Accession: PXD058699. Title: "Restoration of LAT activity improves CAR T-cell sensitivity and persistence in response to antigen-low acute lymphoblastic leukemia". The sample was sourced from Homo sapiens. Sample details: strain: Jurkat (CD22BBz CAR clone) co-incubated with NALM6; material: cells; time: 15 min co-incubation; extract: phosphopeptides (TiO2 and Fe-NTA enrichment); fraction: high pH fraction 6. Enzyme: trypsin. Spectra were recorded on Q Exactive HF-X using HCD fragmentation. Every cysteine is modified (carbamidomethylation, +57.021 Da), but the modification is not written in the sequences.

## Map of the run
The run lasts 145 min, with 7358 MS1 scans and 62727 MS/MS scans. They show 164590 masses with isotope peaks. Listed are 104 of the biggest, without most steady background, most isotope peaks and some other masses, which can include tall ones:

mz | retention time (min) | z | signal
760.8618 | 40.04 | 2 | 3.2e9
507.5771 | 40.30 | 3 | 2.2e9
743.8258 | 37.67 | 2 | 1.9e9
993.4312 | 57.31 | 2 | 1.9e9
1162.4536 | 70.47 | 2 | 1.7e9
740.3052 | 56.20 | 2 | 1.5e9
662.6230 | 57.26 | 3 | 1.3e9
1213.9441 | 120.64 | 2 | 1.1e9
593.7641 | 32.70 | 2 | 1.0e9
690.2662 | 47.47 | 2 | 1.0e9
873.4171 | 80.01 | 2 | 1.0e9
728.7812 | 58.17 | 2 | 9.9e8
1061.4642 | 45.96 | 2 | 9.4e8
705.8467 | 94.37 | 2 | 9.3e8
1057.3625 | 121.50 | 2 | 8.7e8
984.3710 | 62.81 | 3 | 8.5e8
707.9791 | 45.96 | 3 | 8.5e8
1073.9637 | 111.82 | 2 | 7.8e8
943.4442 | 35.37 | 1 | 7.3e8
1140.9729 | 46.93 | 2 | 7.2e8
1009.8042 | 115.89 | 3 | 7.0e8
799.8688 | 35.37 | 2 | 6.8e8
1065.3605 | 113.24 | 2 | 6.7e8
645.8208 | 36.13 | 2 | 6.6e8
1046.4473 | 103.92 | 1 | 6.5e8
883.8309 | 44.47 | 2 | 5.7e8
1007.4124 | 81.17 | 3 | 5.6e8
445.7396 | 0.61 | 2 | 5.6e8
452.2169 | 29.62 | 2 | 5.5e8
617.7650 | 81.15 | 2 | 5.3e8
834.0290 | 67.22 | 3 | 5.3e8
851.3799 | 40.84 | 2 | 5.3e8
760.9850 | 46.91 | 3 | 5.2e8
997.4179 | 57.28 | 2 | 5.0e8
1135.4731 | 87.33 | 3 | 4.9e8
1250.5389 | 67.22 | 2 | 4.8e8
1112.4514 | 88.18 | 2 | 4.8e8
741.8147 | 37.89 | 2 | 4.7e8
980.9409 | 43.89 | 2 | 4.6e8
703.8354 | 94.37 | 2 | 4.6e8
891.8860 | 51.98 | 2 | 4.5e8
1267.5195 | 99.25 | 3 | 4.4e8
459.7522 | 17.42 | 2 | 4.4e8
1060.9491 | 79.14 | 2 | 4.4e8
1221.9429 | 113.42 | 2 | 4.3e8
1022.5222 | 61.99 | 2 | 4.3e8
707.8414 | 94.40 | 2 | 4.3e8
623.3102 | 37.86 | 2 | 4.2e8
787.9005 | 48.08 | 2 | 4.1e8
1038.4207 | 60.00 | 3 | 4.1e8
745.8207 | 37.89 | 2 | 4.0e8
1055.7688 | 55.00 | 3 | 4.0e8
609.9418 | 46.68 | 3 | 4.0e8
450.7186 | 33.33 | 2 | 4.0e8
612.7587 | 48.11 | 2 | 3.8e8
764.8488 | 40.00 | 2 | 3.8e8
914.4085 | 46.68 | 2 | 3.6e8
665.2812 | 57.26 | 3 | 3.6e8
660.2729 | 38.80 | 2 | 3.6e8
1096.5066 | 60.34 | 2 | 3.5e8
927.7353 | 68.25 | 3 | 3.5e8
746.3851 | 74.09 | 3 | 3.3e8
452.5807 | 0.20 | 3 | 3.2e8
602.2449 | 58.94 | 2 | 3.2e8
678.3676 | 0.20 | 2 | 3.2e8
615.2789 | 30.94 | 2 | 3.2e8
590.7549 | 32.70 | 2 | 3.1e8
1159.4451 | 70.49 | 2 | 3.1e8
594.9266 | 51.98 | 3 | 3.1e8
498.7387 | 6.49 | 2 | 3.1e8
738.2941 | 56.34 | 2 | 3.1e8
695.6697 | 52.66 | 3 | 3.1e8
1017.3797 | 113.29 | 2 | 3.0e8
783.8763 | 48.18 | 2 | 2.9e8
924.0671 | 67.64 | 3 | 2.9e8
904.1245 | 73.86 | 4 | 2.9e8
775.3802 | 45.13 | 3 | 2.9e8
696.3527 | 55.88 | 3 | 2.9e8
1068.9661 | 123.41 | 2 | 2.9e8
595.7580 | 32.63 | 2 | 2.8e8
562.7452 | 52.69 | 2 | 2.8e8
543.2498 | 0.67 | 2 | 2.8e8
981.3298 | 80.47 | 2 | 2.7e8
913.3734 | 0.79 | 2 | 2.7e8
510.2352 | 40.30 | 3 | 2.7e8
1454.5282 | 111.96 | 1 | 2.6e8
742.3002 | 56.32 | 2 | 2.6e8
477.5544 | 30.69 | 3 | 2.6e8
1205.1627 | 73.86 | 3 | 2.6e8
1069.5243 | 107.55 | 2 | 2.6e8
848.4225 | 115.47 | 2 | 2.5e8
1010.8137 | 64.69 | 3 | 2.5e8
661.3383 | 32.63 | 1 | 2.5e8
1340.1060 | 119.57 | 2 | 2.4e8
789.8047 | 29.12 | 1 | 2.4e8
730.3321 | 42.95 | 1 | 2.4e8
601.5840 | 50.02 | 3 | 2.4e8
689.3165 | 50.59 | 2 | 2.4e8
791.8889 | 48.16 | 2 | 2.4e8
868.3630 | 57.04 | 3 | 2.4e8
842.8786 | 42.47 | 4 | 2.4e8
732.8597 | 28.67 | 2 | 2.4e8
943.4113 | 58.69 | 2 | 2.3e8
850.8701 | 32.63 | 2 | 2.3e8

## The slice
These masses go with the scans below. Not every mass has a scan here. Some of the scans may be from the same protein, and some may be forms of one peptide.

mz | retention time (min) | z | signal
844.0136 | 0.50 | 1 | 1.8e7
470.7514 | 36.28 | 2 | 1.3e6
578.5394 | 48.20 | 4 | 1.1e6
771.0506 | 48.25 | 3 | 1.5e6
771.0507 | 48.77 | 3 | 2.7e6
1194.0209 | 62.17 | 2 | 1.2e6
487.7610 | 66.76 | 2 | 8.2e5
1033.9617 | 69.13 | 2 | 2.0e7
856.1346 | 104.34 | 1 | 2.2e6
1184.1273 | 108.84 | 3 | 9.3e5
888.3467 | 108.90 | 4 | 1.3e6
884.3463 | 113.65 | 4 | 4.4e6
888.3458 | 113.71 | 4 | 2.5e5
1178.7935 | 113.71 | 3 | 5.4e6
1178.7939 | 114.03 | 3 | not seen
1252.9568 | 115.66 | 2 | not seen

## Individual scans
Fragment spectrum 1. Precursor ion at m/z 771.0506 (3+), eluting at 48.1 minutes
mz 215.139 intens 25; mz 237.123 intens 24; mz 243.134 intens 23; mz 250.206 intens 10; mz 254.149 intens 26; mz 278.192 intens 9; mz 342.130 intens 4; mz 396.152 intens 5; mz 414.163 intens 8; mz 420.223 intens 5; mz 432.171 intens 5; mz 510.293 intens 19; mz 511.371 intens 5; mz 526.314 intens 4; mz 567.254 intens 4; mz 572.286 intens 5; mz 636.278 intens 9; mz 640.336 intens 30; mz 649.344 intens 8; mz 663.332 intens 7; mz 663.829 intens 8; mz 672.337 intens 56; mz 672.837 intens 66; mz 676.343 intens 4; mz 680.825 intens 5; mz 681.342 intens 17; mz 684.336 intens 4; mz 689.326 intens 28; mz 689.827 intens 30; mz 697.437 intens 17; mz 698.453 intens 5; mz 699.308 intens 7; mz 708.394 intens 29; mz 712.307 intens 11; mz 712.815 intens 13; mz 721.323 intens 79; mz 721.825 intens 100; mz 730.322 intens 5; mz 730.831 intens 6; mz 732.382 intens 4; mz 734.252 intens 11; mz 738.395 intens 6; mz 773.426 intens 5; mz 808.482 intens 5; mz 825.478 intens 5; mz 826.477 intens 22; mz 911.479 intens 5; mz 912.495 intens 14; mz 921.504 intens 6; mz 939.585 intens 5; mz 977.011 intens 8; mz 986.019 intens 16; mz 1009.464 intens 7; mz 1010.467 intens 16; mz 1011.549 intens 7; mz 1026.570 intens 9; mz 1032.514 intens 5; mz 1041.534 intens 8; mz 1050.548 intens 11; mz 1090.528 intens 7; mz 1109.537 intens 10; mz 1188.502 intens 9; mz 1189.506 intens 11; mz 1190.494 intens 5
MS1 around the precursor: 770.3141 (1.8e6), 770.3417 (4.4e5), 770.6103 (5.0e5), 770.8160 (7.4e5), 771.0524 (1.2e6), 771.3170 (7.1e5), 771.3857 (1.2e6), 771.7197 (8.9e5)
Explained peaks: 250.206 y2 +VK[+4.0251]; 511.371 y4 +K[+4.0251]E; 697.437 y6 +GE; 826.477 y7 +E; 773.426 y13++; 243.134 b2 +IE; 921.504 y16-H3PO4++; 986.019 y17-H3PO4++; 1050.548 y18-H3PO4++; 1090.528 y18-H2O++; 1009.464 b8-H2O; 215.139 a2; 738.395 prec-H3PO4+++
Match: IEENS[+79.9663]LK[+4.0251]EEESIEGEK[+4.0251]EVK[+4.0251]
Estimated confidence: 80%
Close rivals: IEENSLK[+4.0251]EEES[+79.9663]IEGEK[+4.0251]EVK[+4.0251] (10%)
Source protein: Chromodomain-helicase-DNA-binding protein 4 (CHD4, Q14839)

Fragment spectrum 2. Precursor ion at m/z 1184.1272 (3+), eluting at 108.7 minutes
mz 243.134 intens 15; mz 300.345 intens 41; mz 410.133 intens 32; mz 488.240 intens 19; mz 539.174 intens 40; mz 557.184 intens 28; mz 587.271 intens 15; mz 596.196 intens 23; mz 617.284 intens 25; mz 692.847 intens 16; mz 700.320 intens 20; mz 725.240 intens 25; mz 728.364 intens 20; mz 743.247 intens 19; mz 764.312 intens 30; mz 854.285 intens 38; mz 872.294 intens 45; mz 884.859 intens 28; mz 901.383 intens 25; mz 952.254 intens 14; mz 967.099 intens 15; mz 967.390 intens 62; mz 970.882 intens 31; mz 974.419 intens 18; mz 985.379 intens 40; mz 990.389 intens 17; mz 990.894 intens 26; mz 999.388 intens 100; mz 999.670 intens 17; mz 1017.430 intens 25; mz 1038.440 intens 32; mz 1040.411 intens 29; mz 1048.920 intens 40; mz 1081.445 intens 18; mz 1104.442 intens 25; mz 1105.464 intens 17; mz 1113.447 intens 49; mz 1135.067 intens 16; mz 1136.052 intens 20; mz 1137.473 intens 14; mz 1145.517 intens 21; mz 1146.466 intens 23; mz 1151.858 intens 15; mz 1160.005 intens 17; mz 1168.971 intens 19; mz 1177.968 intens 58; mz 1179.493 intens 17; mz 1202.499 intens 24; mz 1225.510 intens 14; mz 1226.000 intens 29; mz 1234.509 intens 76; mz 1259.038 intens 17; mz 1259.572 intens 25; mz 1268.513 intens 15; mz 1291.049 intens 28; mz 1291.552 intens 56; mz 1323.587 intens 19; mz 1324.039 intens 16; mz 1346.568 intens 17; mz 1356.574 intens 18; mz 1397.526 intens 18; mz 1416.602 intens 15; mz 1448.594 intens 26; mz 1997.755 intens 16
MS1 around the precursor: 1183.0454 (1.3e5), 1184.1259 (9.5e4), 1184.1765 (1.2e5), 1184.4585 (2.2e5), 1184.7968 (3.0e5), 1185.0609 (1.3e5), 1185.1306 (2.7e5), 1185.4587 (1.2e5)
Explained peaks: 488.240 y3 +FCR[+6.0201]; 617.284 y4 +E; 764.312 y5 +M[+15.9949]; 901.383 y6 +H; 1038.440 y7 +H; 1268.513 y9 +DD; 1397.526 y10 +E; 884.859 y13++ +LEE; 970.882 y15++ +GD; 1997.755 y16 +G; 999.388 y16++; 1048.920 y17++ +V; 1113.447 y18++ +E; 1177.968 y19++ +E; 1234.509 y20++ +L; 1291.049 y21++ +I; 1448.594 y24++ +GEE; 700.320 y5-CH4SO; 967.390 y16-CH4SO++; 990.389 y16-H2O++; 990.894 y16-NH3++; 1040.411 y17-NH3++; 1081.445 y18-CH4SO++; 1104.442 y18-H2O++; 1168.971 y19-H2O++; 1225.510 y20-H2O++; 1226.000 y20-NH3++; 1346.568 y22-H2O++; 1416.602 y24-CH4SO++; 557.184 b5-H3PO4; 743.247 b7-H3PO4; 872.294 b8-H3PO4; 952.254 b8-H2O; 985.379 b9-H3PO4; 243.134 internal-EI; 1291.552 y21++ M+1
Match: EDNS[+79.9663]EGEEILEEVGGDLEEEDDHHM[+15.9949]EFCR[+6.0201]
Estimated confidence: 99%
Source protein: Chromodomain-helicase-DNA-binding protein 4 (CHD4, Q14839)

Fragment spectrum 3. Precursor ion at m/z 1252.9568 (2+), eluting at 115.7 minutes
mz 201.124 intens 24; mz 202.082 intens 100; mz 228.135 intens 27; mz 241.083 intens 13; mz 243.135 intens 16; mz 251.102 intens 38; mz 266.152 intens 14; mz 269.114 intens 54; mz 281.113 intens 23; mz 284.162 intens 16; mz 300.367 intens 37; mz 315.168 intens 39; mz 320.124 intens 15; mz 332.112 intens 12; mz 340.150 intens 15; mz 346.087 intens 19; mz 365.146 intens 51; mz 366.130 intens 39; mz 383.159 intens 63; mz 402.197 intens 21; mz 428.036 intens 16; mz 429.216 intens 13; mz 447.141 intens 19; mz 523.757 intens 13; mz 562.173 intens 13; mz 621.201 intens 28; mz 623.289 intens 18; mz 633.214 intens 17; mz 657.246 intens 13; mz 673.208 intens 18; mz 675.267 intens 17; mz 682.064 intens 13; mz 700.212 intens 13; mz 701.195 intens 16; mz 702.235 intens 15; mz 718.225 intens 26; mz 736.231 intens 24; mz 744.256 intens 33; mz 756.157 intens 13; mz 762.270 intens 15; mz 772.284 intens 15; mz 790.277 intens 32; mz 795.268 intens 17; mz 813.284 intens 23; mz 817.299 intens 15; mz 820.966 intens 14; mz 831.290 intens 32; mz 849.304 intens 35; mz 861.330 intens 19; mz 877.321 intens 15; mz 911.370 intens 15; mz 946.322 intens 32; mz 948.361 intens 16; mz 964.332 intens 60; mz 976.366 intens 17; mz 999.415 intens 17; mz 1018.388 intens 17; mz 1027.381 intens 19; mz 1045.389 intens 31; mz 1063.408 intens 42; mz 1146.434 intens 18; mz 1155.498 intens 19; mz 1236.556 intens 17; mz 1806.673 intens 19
Explained peaks: 269.114 y2 +SY; 383.159 y3 +N; 621.201 b6; 736.231 b7 +D; 849.304 b8 +L; 964.332 b9 +D; 1063.408 b10 +V; 251.102 y2-H2O; 365.146 y3-H2O; 366.130 y3-NH3; 718.225 b7-H2O; 831.290 b8-H2O; 946.322 b9-H2O; 1045.389 b10-H2O; 315.168 internal-SIN; 332.112 internal-SED; 346.087 internal-DDD; 402.197 internal-SINS
Match: SSSEDDDLDVES[+79.9663]DFDDASINSY
Estimated confidence: 90%
Source protein: Chromodomain-helicase-DNA-binding protein 4 (CHD4, Q14839)

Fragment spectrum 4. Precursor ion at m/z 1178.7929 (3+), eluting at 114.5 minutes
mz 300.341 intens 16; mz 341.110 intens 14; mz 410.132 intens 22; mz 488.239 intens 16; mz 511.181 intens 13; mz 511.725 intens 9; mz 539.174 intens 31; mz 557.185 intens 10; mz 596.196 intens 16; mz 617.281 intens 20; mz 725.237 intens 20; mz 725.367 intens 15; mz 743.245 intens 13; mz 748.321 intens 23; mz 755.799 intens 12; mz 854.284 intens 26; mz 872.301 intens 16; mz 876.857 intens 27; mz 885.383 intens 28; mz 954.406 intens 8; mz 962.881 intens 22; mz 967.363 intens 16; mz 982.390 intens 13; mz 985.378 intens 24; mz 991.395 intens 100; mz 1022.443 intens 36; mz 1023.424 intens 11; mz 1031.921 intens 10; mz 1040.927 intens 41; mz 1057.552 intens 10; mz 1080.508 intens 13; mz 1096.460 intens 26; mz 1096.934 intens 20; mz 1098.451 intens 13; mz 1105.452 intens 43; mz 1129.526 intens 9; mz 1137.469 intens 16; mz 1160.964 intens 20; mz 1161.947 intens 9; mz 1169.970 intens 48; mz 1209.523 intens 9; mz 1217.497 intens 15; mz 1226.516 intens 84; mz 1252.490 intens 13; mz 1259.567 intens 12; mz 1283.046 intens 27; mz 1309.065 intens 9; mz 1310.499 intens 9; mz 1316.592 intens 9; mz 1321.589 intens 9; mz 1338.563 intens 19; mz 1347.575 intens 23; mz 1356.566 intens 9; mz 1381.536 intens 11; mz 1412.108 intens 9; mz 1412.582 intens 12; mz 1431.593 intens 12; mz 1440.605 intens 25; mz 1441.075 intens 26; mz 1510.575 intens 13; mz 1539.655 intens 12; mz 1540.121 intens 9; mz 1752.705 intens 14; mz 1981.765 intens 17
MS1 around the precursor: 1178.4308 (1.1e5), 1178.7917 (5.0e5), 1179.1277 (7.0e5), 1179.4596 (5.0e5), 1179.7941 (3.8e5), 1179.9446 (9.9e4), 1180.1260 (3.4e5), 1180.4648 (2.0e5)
Relative to scan 2, this peptide measures about 16.00 Da lighter. Recurring here: scan 2's y3 and y4. Shifted by that mass: scan 2's y5 to 748.321, y6 to 885.383, y7 to 1022.443, y9 to 1252.490, y10 to 1381.536.
Explained peaks: 488.239 y3 +FCR[+6.0201]; 617.281 y4 +E; 748.321 y5 +M; 885.383 y6 +H; 1022.443 y7 +H; 511.725 y7++; 1137.469 y8 +D; 1252.490 y9 +D; 1381.536 y10 +E; 1510.575 y11 +E; 755.799 y11++; 1752.705 y13 +LE; 876.857 y13++; 962.881 y15++ +GD; 1981.765 y16 +G; 991.395 y16++; 1040.927 y17++ +V; 1105.452 y18++ +E; 1169.970 y19++ +E; 1226.516 y20++ +L; 1283.046 y21++ +I; 1347.575 y22++ +E; 1412.108 y23++ +E; 1440.605 y24++ +G; 982.390 y16-H2O++; 1031.921 y17-H2O++; 1096.934 y18-NH3++; 1160.964 y19-H2O++; 1217.497 y20-H2O++; 1338.563 y22-H2O++; 1431.593 y24-H2O++; 1539.655 y26-H3PO4++; 341.110 b3-H2O; 557.185 b5-H3PO4; 743.245 b7-H3PO4; 872.301 b8-H3PO4; 985.378 b9-H3PO4; 1098.451 b10-H3PO4
Match: EDNS[+79.9663]EGEEILEEVGGDLEEEDDHHMEFCR[+6.0201]
Estimated confidence: 99%
Source protein: Chromodomain-helicase-DNA-binding protein 4 (CHD4, Q14839)

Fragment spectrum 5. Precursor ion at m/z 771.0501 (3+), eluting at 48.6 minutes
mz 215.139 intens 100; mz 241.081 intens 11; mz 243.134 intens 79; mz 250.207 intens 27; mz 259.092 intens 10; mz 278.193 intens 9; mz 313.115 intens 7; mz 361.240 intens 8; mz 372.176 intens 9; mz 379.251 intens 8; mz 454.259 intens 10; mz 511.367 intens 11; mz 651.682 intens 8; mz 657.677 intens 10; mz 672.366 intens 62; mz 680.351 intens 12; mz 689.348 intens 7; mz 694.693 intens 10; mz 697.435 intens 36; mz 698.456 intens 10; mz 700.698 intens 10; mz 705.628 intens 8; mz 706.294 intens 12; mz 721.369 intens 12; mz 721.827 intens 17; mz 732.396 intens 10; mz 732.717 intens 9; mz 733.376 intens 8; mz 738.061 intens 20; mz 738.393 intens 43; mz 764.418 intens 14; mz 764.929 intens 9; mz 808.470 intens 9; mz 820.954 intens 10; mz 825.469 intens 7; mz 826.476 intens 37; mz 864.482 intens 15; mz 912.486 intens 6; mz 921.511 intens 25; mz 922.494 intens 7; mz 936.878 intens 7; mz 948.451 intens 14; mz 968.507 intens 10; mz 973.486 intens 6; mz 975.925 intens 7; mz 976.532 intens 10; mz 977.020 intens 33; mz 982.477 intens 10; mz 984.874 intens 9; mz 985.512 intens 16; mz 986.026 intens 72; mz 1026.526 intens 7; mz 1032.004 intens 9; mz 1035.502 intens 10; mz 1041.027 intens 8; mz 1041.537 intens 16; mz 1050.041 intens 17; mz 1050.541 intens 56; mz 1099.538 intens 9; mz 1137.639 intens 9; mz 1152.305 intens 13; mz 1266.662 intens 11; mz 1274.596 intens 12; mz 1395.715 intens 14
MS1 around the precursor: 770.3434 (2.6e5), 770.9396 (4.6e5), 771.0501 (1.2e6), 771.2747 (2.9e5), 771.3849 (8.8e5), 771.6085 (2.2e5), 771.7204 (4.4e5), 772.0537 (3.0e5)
Explained peaks: 250.207 y2 +VK[+4.0251]; 379.251 y3 +E; 511.367 y4 +K[+4.0251]; 697.435 y6 +GE; 826.476 y7 +E; 1099.538 y18++; 243.134 b2 +IE; 372.176 b3 +E; 361.240 y3-H2O; 808.470 y7-H2O; 1137.639 y10-H3PO4; 1266.662 y11-H3PO4; 1395.715 y12-H3PO4; 764.418 y13-H3PO4++; 820.954 y14-H3PO4++; 864.482 y15-H3PO4++; 921.511 y16-H3PO4++; 986.026 y17-H3PO4++; 1050.541 y18-H3PO4++; 1274.596 b11-H3PO4; 982.477 b17-H3PO4++; 215.139 a2; 738.393 prec-H3PO4+++; 241.081 internal-EE-H2O; 259.092 internal-EE
Match: IEENSLK[+4.0251]EEES[+79.9663]IEGEK[+4.0251]EVK[+4.0251]
Estimated confidence: 99%
Source protein: Chromodomain-helicase-DNA-binding protein 4 (CHD4, Q14839)

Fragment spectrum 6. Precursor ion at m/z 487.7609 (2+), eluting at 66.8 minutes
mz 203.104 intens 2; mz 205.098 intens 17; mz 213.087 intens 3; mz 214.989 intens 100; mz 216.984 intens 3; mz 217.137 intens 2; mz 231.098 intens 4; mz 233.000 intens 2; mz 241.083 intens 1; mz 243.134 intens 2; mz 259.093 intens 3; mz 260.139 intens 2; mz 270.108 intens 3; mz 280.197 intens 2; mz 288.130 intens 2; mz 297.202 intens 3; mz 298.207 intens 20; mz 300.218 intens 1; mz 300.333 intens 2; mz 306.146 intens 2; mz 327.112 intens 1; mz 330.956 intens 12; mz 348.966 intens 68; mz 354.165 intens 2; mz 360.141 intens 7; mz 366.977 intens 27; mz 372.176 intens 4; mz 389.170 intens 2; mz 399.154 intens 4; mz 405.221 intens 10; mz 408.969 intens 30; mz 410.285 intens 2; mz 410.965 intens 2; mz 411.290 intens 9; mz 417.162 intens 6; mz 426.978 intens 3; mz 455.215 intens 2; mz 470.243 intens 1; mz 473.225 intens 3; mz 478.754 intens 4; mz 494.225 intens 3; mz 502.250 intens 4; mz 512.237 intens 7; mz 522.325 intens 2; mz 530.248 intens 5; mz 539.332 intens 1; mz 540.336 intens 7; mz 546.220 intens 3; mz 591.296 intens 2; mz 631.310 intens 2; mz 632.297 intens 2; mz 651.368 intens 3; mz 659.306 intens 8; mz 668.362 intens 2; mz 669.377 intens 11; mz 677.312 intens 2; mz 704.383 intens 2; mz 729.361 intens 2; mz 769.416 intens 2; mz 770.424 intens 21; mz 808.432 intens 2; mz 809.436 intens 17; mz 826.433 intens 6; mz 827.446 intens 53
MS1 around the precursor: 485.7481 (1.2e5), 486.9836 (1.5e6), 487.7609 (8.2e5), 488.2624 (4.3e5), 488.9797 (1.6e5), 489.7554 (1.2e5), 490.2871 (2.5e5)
Explained peaks: 298.207 y2 +FK[+4.0251]; 411.290 y3 +L; 540.336 y4 +E; 669.377 y5 +E; 770.424 y6 +T; 827.446 y7 +G; 205.098 b2 +FG; 306.146 b3 +T; 677.312 b6 +EEL; 280.197 y2-H2O; 522.325 y4-H2O; 651.368 y5-H2O; 809.436 y7-H2O; 405.221 y7-H2O++; 546.220 b5-H2O; 659.306 b6-H2O; 478.754 prec-H2O++; 354.165 internal-EEL-H2O; 360.141 internal-TEE; 372.176 internal-EEL; 417.162 internal-GTEE; 473.225 internal-TEEL
Match: FGTEELFK[+4.0251]
Estimated confidence: 99%
Source protein: Chromodomain-helicase-DNA-binding protein 4 (CHD4, Q14839) (or a close relative)

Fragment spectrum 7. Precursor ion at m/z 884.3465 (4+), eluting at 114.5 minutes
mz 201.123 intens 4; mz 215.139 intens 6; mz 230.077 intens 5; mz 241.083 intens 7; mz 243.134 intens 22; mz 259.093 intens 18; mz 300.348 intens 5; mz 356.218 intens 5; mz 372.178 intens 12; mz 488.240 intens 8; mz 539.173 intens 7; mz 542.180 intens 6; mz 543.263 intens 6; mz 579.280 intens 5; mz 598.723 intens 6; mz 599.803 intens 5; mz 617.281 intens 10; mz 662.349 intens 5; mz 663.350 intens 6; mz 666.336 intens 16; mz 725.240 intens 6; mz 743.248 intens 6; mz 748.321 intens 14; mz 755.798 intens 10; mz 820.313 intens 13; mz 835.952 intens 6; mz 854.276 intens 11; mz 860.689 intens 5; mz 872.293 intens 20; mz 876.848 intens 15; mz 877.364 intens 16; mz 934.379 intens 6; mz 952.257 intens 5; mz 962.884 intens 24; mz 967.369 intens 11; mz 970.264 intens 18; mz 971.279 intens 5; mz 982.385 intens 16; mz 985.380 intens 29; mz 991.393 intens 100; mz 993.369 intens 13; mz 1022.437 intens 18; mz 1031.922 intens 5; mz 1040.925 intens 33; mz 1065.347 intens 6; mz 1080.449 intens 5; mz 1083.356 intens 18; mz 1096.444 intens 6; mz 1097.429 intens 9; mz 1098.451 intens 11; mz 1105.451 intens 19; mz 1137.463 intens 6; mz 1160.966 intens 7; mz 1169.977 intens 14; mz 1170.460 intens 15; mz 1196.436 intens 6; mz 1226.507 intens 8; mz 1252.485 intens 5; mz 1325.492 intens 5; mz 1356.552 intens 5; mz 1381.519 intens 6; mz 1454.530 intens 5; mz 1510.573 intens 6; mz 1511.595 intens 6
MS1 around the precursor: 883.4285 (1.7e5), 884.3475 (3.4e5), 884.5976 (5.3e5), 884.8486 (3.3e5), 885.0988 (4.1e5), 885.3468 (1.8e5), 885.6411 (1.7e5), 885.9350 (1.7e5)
Same neutral mass as scan 4, at another charge and at about the same time. The peaks in common include scan 4's y11++, y13++, y15++, y16++, y17++, y18++, y19++ and y20++.
Explained peaks: 488.240 y3 +FCR[+6.0201]; 617.281 y4 +E; 748.321 y5 +M; 1022.437 y7 +HH; 1137.463 y8 +D; 1252.485 y9 +D; 1381.519 y10 +E; 1510.573 y11 +E; 755.798 y11++; 820.313 y12++ +E; 876.848 y13++ +L; 934.379 y14++ +D; 962.884 y15++ +G; 991.393 y16++ +G; 1040.925 y17++ +V; 1105.451 y18++ +E; 1169.977 y19++ +E; 1226.507 y20++ +L; 1097.429 y27+++; 970.264 b8; 1083.356 b9 +I; 1196.436 b10 +L; 1325.492 b11 +E; 1454.530 b12 +E; 982.385 y16-H2O++; 1031.922 y17-H2O++; 1096.444 y18-H2O++; 1160.966 y19-H2O++; 743.248 b7-H3PO4; 872.293 b8-H3PO4; 952.257 b8-H2O; 985.380 b9-H3PO4; 1065.347 b9-H2O; 1098.451 b10-H3PO4; 1356.552 b12-H3PO4; 215.139 internal-EI-CO; 230.077 internal-DN; 241.083 internal-EE-H2O; 243.134 internal-EI; 259.093 internal-EE; 356.218 internal-EIL; 372.178 internal-EEI
Match: EDNS[+79.9663]EGEEILEEVGGDLEEEDDHHMEFCR[+6.0201]
Estimated confidence: 99%
Source protein: Chromodomain-helicase-DNA-binding protein 4 (CHD4, Q14839)

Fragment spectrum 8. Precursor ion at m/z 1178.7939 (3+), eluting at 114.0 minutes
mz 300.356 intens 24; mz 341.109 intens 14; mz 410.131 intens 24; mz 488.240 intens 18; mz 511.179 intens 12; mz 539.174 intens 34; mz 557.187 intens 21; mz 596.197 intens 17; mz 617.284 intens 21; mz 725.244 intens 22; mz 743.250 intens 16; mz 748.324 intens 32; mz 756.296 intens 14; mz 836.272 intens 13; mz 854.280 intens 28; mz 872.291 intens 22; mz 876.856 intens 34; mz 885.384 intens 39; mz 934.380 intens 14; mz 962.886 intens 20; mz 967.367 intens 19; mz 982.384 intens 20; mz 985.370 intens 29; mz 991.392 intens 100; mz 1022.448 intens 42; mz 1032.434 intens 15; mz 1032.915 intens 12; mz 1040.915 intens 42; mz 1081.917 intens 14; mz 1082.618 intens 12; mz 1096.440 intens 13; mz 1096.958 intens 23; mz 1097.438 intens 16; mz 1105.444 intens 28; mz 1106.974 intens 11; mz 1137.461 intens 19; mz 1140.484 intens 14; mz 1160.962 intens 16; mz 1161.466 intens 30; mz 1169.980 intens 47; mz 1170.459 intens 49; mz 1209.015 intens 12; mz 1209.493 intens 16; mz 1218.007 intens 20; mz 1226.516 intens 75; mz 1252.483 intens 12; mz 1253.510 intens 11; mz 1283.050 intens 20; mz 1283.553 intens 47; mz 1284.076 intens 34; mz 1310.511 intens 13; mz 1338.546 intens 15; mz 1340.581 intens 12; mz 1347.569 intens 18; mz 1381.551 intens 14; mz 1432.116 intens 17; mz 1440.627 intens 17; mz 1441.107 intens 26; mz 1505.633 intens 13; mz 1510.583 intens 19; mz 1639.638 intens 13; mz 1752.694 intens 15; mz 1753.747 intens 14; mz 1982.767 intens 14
Same neutral mass as scan 7, in a different charge state and at about the same time. The peaks in common include that scan's y14++, y15++, y16++, y17++, y18++, y19++, y20++ and y27+++.
Explained peaks: 488.240 y3 +FCR[+6.0201]; 617.284 y4 +E; 748.324 y5 +M; 885.384 y6 +H; 1022.448 y7 +H; 1137.461 y8 +D; 1252.483 y9 +D; 1381.551 y10 +E; 1510.583 y11 +E; 1639.638 y12 +E; 1752.694 y13 +L; 876.856 y13++; 934.380 y14++ +D; 962.886 y15++ +G; 991.392 y16++ +G; 1040.915 y17++ +V; 1105.444 y18++ +E; 1169.980 y19++ +E; 1226.516 y20++ +L; 1283.050 y21++ +I; 1347.569 y22++ +E; 1440.627 y24++ +GE; 1097.438 y27+++ +NS[+79.9663]E; 982.384 y16-H2O++; 1096.440 y18-H2O++; 1160.962 y19-H2O++; 1161.466 y19-NH3++; 1218.007 y20-NH3++; 1338.546 y22-H2O++; 1432.116 y24-NH3++; 341.109 b3-H2O; 557.187 b5-H3PO4; 743.250 b7-H3PO4; 872.291 b8-H3PO4; 985.370 b9-H3PO4; 1283.553 y21++ M+1
Match: EDNS[+79.9663]EGEEILEEVGGDLEEEDDHHMEFCR[+6.0201]
Estimated confidence: 99%
Source protein: Chromodomain-helicase-DNA-binding protein 4 (CHD4, Q14839)

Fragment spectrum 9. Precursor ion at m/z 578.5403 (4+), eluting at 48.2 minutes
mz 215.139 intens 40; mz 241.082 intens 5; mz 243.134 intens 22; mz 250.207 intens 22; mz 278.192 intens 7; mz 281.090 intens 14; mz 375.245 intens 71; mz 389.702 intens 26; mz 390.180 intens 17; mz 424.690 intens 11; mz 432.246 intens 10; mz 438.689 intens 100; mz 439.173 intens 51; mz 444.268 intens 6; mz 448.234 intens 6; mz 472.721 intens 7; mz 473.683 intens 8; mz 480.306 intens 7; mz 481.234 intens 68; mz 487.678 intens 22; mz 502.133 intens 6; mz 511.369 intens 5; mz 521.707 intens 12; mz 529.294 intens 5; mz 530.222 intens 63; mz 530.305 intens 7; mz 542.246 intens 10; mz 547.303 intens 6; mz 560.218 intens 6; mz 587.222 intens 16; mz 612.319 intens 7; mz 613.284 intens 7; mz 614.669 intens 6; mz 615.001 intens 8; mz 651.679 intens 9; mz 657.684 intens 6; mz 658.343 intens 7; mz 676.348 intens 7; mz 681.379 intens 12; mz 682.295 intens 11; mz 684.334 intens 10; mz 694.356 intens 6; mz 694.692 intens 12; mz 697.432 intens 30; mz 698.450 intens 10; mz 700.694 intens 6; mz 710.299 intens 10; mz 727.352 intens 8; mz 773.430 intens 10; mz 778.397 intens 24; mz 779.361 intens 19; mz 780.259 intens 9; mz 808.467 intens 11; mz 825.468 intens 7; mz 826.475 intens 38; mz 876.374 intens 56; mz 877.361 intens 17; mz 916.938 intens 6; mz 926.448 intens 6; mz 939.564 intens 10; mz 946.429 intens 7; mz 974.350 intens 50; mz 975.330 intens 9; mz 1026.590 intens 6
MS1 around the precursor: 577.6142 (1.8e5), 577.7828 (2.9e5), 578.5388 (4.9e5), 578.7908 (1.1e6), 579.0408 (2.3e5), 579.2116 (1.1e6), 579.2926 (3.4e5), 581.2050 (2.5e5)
Same neutral mass as scan 5, at another charge and at about the same time. A modification may sit on another residue here, which would move the fragments between the two sites. The peaks in common include that scan's b2, y2, y4, y6 and y7.
Explained peaks: 250.207 y2 +VK[+4.0251]; 511.369 y4 +K[+4.0251]E; 697.432 y6 +GE; 826.475 y7 +E; 939.564 y8 +I; 1026.590 y9 +S; 773.430 y13++; 243.134 b2 +IE; 808.467 y7-H2O; 694.356 b12-H3PO4++; 215.139 a2
Match: IEENS[+79.9663]LK[+4.0251]EEESIEGEK[+4.0251]EVK[+4.0251]
Estimated confidence: 85%
Source protein: Chromodomain-helicase-DNA-binding protein 4 (CHD4, Q14839)

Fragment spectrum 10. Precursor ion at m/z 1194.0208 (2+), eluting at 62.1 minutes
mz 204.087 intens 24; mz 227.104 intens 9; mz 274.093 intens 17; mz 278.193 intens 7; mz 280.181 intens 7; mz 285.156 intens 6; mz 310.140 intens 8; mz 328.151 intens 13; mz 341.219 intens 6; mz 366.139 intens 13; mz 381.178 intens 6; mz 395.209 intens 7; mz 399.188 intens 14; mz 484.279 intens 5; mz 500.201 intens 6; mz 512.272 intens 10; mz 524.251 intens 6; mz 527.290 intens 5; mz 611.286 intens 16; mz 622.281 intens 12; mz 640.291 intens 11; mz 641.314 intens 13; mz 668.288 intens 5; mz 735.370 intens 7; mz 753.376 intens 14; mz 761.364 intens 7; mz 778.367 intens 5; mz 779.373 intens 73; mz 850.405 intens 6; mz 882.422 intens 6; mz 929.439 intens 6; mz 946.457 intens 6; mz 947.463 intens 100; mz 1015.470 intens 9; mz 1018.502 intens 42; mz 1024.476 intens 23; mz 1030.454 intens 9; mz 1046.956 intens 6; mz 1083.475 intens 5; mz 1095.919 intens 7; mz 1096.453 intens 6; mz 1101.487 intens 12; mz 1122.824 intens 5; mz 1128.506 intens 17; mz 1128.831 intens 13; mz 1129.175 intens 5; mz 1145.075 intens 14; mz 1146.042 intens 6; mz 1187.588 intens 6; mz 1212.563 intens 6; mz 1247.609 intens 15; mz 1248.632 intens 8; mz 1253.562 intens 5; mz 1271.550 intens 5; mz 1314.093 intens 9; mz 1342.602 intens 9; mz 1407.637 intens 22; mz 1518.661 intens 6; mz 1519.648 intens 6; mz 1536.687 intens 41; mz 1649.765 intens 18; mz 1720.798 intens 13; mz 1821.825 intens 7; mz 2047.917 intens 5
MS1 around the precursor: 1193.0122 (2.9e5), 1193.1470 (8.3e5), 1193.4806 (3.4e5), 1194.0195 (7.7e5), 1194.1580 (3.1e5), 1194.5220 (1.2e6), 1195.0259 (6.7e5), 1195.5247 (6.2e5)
Explained peaks: 280.181 y2 +EK[+4.0251]; 395.209 y3 +D; 524.251 y4 +E; 611.286 y5 +S; 779.373 y7 +PA; 850.405 y8 +A; 947.463 y9 +P; 1018.502 y10 +A; 1247.609 y12 +TQ; 1407.637 y13 +C; 1536.687 y14 +E; 1649.765 y15 +I; 1720.798 y16 +A; 1024.476 y19++ +PET; 761.364 y7-H2O; 1518.661 y14-H2O; 1519.648 y14-NH3; 1015.470 y19-H2O++; 640.291 b7-H3PO4; 753.376 b8-H3PO4; 882.422 b9-H3PO4; 1271.550 b12-H3PO4; 1342.602 b13-H3PO4; 227.104 internal-PE; 310.140 internal-PET-H2O; 328.151 internal-PET; 399.188 internal-TAPE; 500.201 internal-PASED; 512.272 internal-PETAI; 641.314 internal-PETAIE
Match: S[+79.9663]TAPETAIECTQAPAPASEDEK[+4.0251]
Estimated confidence: 80%
Close rivals: ST[+79.9663]APETAIECTQAPAPASEDEK[+4.0251] (20%)
Source protein: Chromodomain-helicase-DNA-binding protein 4 (CHD4, Q14839)

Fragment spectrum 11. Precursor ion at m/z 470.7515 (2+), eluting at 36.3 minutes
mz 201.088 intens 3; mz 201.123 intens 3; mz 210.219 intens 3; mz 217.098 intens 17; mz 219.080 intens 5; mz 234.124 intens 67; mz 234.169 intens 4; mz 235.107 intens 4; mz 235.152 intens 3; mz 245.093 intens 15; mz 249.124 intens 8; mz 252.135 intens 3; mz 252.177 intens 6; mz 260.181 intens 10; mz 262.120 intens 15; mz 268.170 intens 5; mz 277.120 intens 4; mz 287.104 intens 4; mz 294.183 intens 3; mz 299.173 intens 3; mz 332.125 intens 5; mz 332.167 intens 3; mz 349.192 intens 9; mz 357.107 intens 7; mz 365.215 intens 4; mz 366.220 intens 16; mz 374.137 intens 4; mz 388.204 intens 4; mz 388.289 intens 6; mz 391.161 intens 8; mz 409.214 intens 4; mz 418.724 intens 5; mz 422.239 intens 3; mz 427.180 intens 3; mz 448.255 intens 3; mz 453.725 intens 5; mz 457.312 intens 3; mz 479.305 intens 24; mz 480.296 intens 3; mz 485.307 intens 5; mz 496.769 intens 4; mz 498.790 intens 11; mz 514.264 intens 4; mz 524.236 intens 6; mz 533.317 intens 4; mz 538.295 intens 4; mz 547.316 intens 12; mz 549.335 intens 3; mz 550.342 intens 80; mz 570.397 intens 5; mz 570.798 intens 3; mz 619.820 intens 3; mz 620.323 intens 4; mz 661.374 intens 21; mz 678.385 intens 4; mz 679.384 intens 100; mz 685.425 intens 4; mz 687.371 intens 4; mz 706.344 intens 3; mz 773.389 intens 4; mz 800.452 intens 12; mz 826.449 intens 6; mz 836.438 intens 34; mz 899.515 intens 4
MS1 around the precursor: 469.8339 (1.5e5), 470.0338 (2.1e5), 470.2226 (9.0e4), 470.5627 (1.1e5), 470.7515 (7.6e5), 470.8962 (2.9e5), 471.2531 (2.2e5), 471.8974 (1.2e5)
Explained peaks: 252.177 y2 +AR[+6.0201]; 366.220 y3 +N; 479.305 y4 +L; 550.342 y5 +A; 679.384 y6 +E; 826.449 y7 +F; 262.120 b2 +NF; 391.161 b3 +E; 235.152 y2-NH3; 349.192 y3-NH3; 533.317 y5-NH3; 661.374 y6-H2O; 245.093 b2-NH3; 374.137 b3-NH3; 234.124 a2; 201.088 internal-EA; 249.124 internal-FE-CO; 277.120 internal-FE; 299.173 internal-ALN
Match: NFEALNAR[+6.0201]
Estimated confidence: 99%
Source protein: Chromodomain-helicase-DNA-binding protein 4 (CHD4, Q14839)

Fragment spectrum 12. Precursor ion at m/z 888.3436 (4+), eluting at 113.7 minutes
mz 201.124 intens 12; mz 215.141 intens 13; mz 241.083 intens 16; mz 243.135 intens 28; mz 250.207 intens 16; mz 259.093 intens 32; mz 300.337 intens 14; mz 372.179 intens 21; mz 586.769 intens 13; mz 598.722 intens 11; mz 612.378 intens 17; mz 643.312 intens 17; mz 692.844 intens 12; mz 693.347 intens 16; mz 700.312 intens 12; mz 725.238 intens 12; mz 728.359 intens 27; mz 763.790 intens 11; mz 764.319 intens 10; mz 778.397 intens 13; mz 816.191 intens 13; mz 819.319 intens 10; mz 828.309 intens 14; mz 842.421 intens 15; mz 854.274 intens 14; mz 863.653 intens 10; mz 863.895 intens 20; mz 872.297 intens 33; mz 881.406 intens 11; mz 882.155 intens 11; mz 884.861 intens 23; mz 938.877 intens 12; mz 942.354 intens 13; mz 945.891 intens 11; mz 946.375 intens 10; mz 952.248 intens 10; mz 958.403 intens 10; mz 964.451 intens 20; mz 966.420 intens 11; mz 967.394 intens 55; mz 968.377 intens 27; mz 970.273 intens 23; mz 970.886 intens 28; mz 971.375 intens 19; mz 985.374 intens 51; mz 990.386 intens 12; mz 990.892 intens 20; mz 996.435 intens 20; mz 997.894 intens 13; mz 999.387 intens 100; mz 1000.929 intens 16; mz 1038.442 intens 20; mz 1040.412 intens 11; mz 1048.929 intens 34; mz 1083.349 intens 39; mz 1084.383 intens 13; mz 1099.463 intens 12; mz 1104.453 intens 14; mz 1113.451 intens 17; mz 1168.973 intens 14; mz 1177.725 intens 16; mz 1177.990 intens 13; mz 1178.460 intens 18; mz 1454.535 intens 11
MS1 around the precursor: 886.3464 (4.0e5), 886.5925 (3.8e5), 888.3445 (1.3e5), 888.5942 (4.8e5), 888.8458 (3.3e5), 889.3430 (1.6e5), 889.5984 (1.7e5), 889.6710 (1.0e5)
Same neutral mass as scan 2, at another charge, but 5 min later. The peaks in common include scan 2's y5, y7, y13++, y15++, y16++, y17++, y18++ and y19++.
Explained peaks: 764.319 y5; 1038.442 y7 +HH; 763.790 y11++; 828.309 y12++ +E; 884.861 y13++ +L; 942.354 y14++ +D; 970.886 y15++ +G; 999.387 y16++ +G; 1048.929 y17++ +V; 1113.451 y18++ +E; 1177.990 y19++ +E; 970.273 b8; 1083.349 b9 +I; 1454.535 b12 +LEE; 819.319 y12-H2O++; 938.877 y15-CH4SO++; 967.394 y16-CH4SO++; 990.386 y16-H2O++; 990.892 y16-NH3++; 1040.412 y17-NH3++; 1104.453 y18-H2O++; 1168.973 y19-H2O++; 872.297 b8-H3PO4; 952.248 b8-H2O; 985.374 b9-H3PO4; 215.141 internal-EI-CO; 241.083 internal-EE-H2O; 243.135 internal-EI; 259.093 internal-EE; 372.179 internal-EEI
Match: EDNS[+79.9663]EGEEILEEVGGDLEEEDDHHM[+15.9949]EFCR[+6.0201]
Estimated confidence: 90%
Source protein: Chromodomain-helicase-DNA-binding protein 4 (CHD4, Q14839)

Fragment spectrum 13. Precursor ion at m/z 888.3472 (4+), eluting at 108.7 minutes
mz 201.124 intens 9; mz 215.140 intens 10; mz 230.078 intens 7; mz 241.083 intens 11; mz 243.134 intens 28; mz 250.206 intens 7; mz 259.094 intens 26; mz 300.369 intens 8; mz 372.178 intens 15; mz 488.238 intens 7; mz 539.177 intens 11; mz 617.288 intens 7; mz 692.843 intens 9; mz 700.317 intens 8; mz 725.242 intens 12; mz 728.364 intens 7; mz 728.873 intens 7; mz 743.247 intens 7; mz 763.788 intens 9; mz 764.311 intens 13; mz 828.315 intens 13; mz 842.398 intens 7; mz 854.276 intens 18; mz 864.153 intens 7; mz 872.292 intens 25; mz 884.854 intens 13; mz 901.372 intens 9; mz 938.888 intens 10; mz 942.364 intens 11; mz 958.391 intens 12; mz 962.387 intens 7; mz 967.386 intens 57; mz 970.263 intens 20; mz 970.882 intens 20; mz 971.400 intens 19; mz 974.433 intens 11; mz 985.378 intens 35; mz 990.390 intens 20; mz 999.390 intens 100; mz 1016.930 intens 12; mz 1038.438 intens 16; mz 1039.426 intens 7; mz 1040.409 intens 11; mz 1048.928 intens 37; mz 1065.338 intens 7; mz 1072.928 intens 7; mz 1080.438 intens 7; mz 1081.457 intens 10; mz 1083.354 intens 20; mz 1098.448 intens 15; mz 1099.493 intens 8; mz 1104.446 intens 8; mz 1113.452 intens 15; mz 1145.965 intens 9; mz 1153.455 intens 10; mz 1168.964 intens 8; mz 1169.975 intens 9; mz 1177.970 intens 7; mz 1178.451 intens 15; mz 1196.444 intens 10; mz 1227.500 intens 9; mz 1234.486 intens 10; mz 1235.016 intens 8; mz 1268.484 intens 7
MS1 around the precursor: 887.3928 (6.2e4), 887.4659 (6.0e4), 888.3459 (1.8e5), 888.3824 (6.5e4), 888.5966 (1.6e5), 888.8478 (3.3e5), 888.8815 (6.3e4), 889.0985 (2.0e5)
The same neutral mass as scan 2, in a different charge state and at about the same time. Shared peaks include scan 2's y7, y13++, y15++, y16++, y17++, y18++, y19++ and y20++.
Explained peaks: 488.238 y3 +FCR[+6.0201]; 617.288 y4 +E; 764.311 y5 +M[+15.9949]; 901.372 y6 +H; 1038.438 y7 +H; 1153.455 y8 +D; 1268.484 y9 +D; 763.788 y11++ +EE; 828.315 y12++ +E; 884.854 y13++ +L; 942.364 y14++ +D; 970.882 y15++ +G; 999.390 y16++ +G; 1048.928 y17++ +V; 1113.452 y18++ +E; 1177.970 y19++ +E; 1234.486 y20++ +L; 970.263 b8; 1083.354 b9 +I; 1196.444 b10 +L; 700.317 y5-CH4SO; 974.433 y7-CH4SO; 967.386 y16-CH4SO++; 990.390 y16-H2O++; 1016.930 y17-CH4SO++; 1040.409 y17-NH3++; 1104.446 y18-H2O++; 1145.965 y19-CH4SO++; 1168.964 y19-H2O++; 743.247 b7-H3PO4; 872.292 b8-H3PO4; 985.378 b9-H3PO4; 1065.338 b9-H2O; 1098.448 b10-H3PO4; 1227.500 b11-H3PO4; 215.140 internal-EI-CO; 230.078 internal-DN; 241.083 internal-EE-H2O; 243.134 internal-EI; 259.094 internal-EE; 372.178 internal-EEI
Match: EDNS[+79.9663]EGEEILEEVGGDLEEEDDHHM[+15.9949]EFCR[+6.0201]
Estimated confidence: 99%
Source protein: Chromodomain-helicase-DNA-binding protein 4 (CHD4, Q14839)

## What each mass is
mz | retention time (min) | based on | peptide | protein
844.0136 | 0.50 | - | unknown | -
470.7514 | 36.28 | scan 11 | NFEALNAR[+6.0201] | CHD4
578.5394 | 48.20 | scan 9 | IEENS[+79.9663]LK[+4.0251]EEESIEGEK[+4.0251]EVK[+4.0251] | CHD4
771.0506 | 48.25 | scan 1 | IEENS[+79.9663]LK[+4.0251]EEESIEGEK[+4.0251]EVK[+4.0251] (site uncertain) | CHD4
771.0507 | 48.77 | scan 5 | IEENSLK[+4.0251]EEES[+79.9663]IEGEK[+4.0251]EVK[+4.0251] | CHD4
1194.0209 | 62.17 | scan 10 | S[+79.9663]TAPETAIECTQAPAPASEDEK[+4.0251] (site uncertain) | CHD4
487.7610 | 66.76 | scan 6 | FGTEELFK[+4.0251] | CHD4 (or a close relative)
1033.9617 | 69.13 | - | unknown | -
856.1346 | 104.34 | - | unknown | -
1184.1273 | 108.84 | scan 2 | EDNS[+79.9663]EGEEILEEVGGDLEEEDDHHM[+15.9949]EFCR[+6.0201] | CHD4
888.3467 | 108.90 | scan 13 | EDNS[+79.9663]EGEEILEEVGGDLEEEDDHHM[+15.9949]EFCR[+6.0201] | CHD4
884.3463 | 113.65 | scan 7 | EDNS[+79.9663]EGEEILEEVGGDLEEEDDHHMEFCR[+6.0201] | CHD4
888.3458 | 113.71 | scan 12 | EDNS[+79.9663]EGEEILEEVGGDLEEEDDHHM[+15.9949]EFCR[+6.0201] | CHD4
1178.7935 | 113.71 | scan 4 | EDNS[+79.9663]EGEEILEEVGGDLEEEDDHHMEFCR[+6.0201] | CHD4
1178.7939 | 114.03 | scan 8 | EDNS[+79.9663]EGEEILEEVGGDLEEEDDHHMEFCR[+6.0201] | CHD4
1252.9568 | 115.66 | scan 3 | SSSEDDDLDVES[+79.9663]DFDDASINSY | CHD4

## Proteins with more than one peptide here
- Scans 1, 2, 3, 4, 5, 6, 7, 8, 9, 10, 11, 12 and 13: 6 peptides of Chromodomain-helicase-DNA-binding protein 4 (CHD4, Q14839). These scans cover residues 308-329, 425-453, 993-1000, 1221-1228 and 1566-1606 of its 1912 residues. 1 of the peptides could also come from a close relative.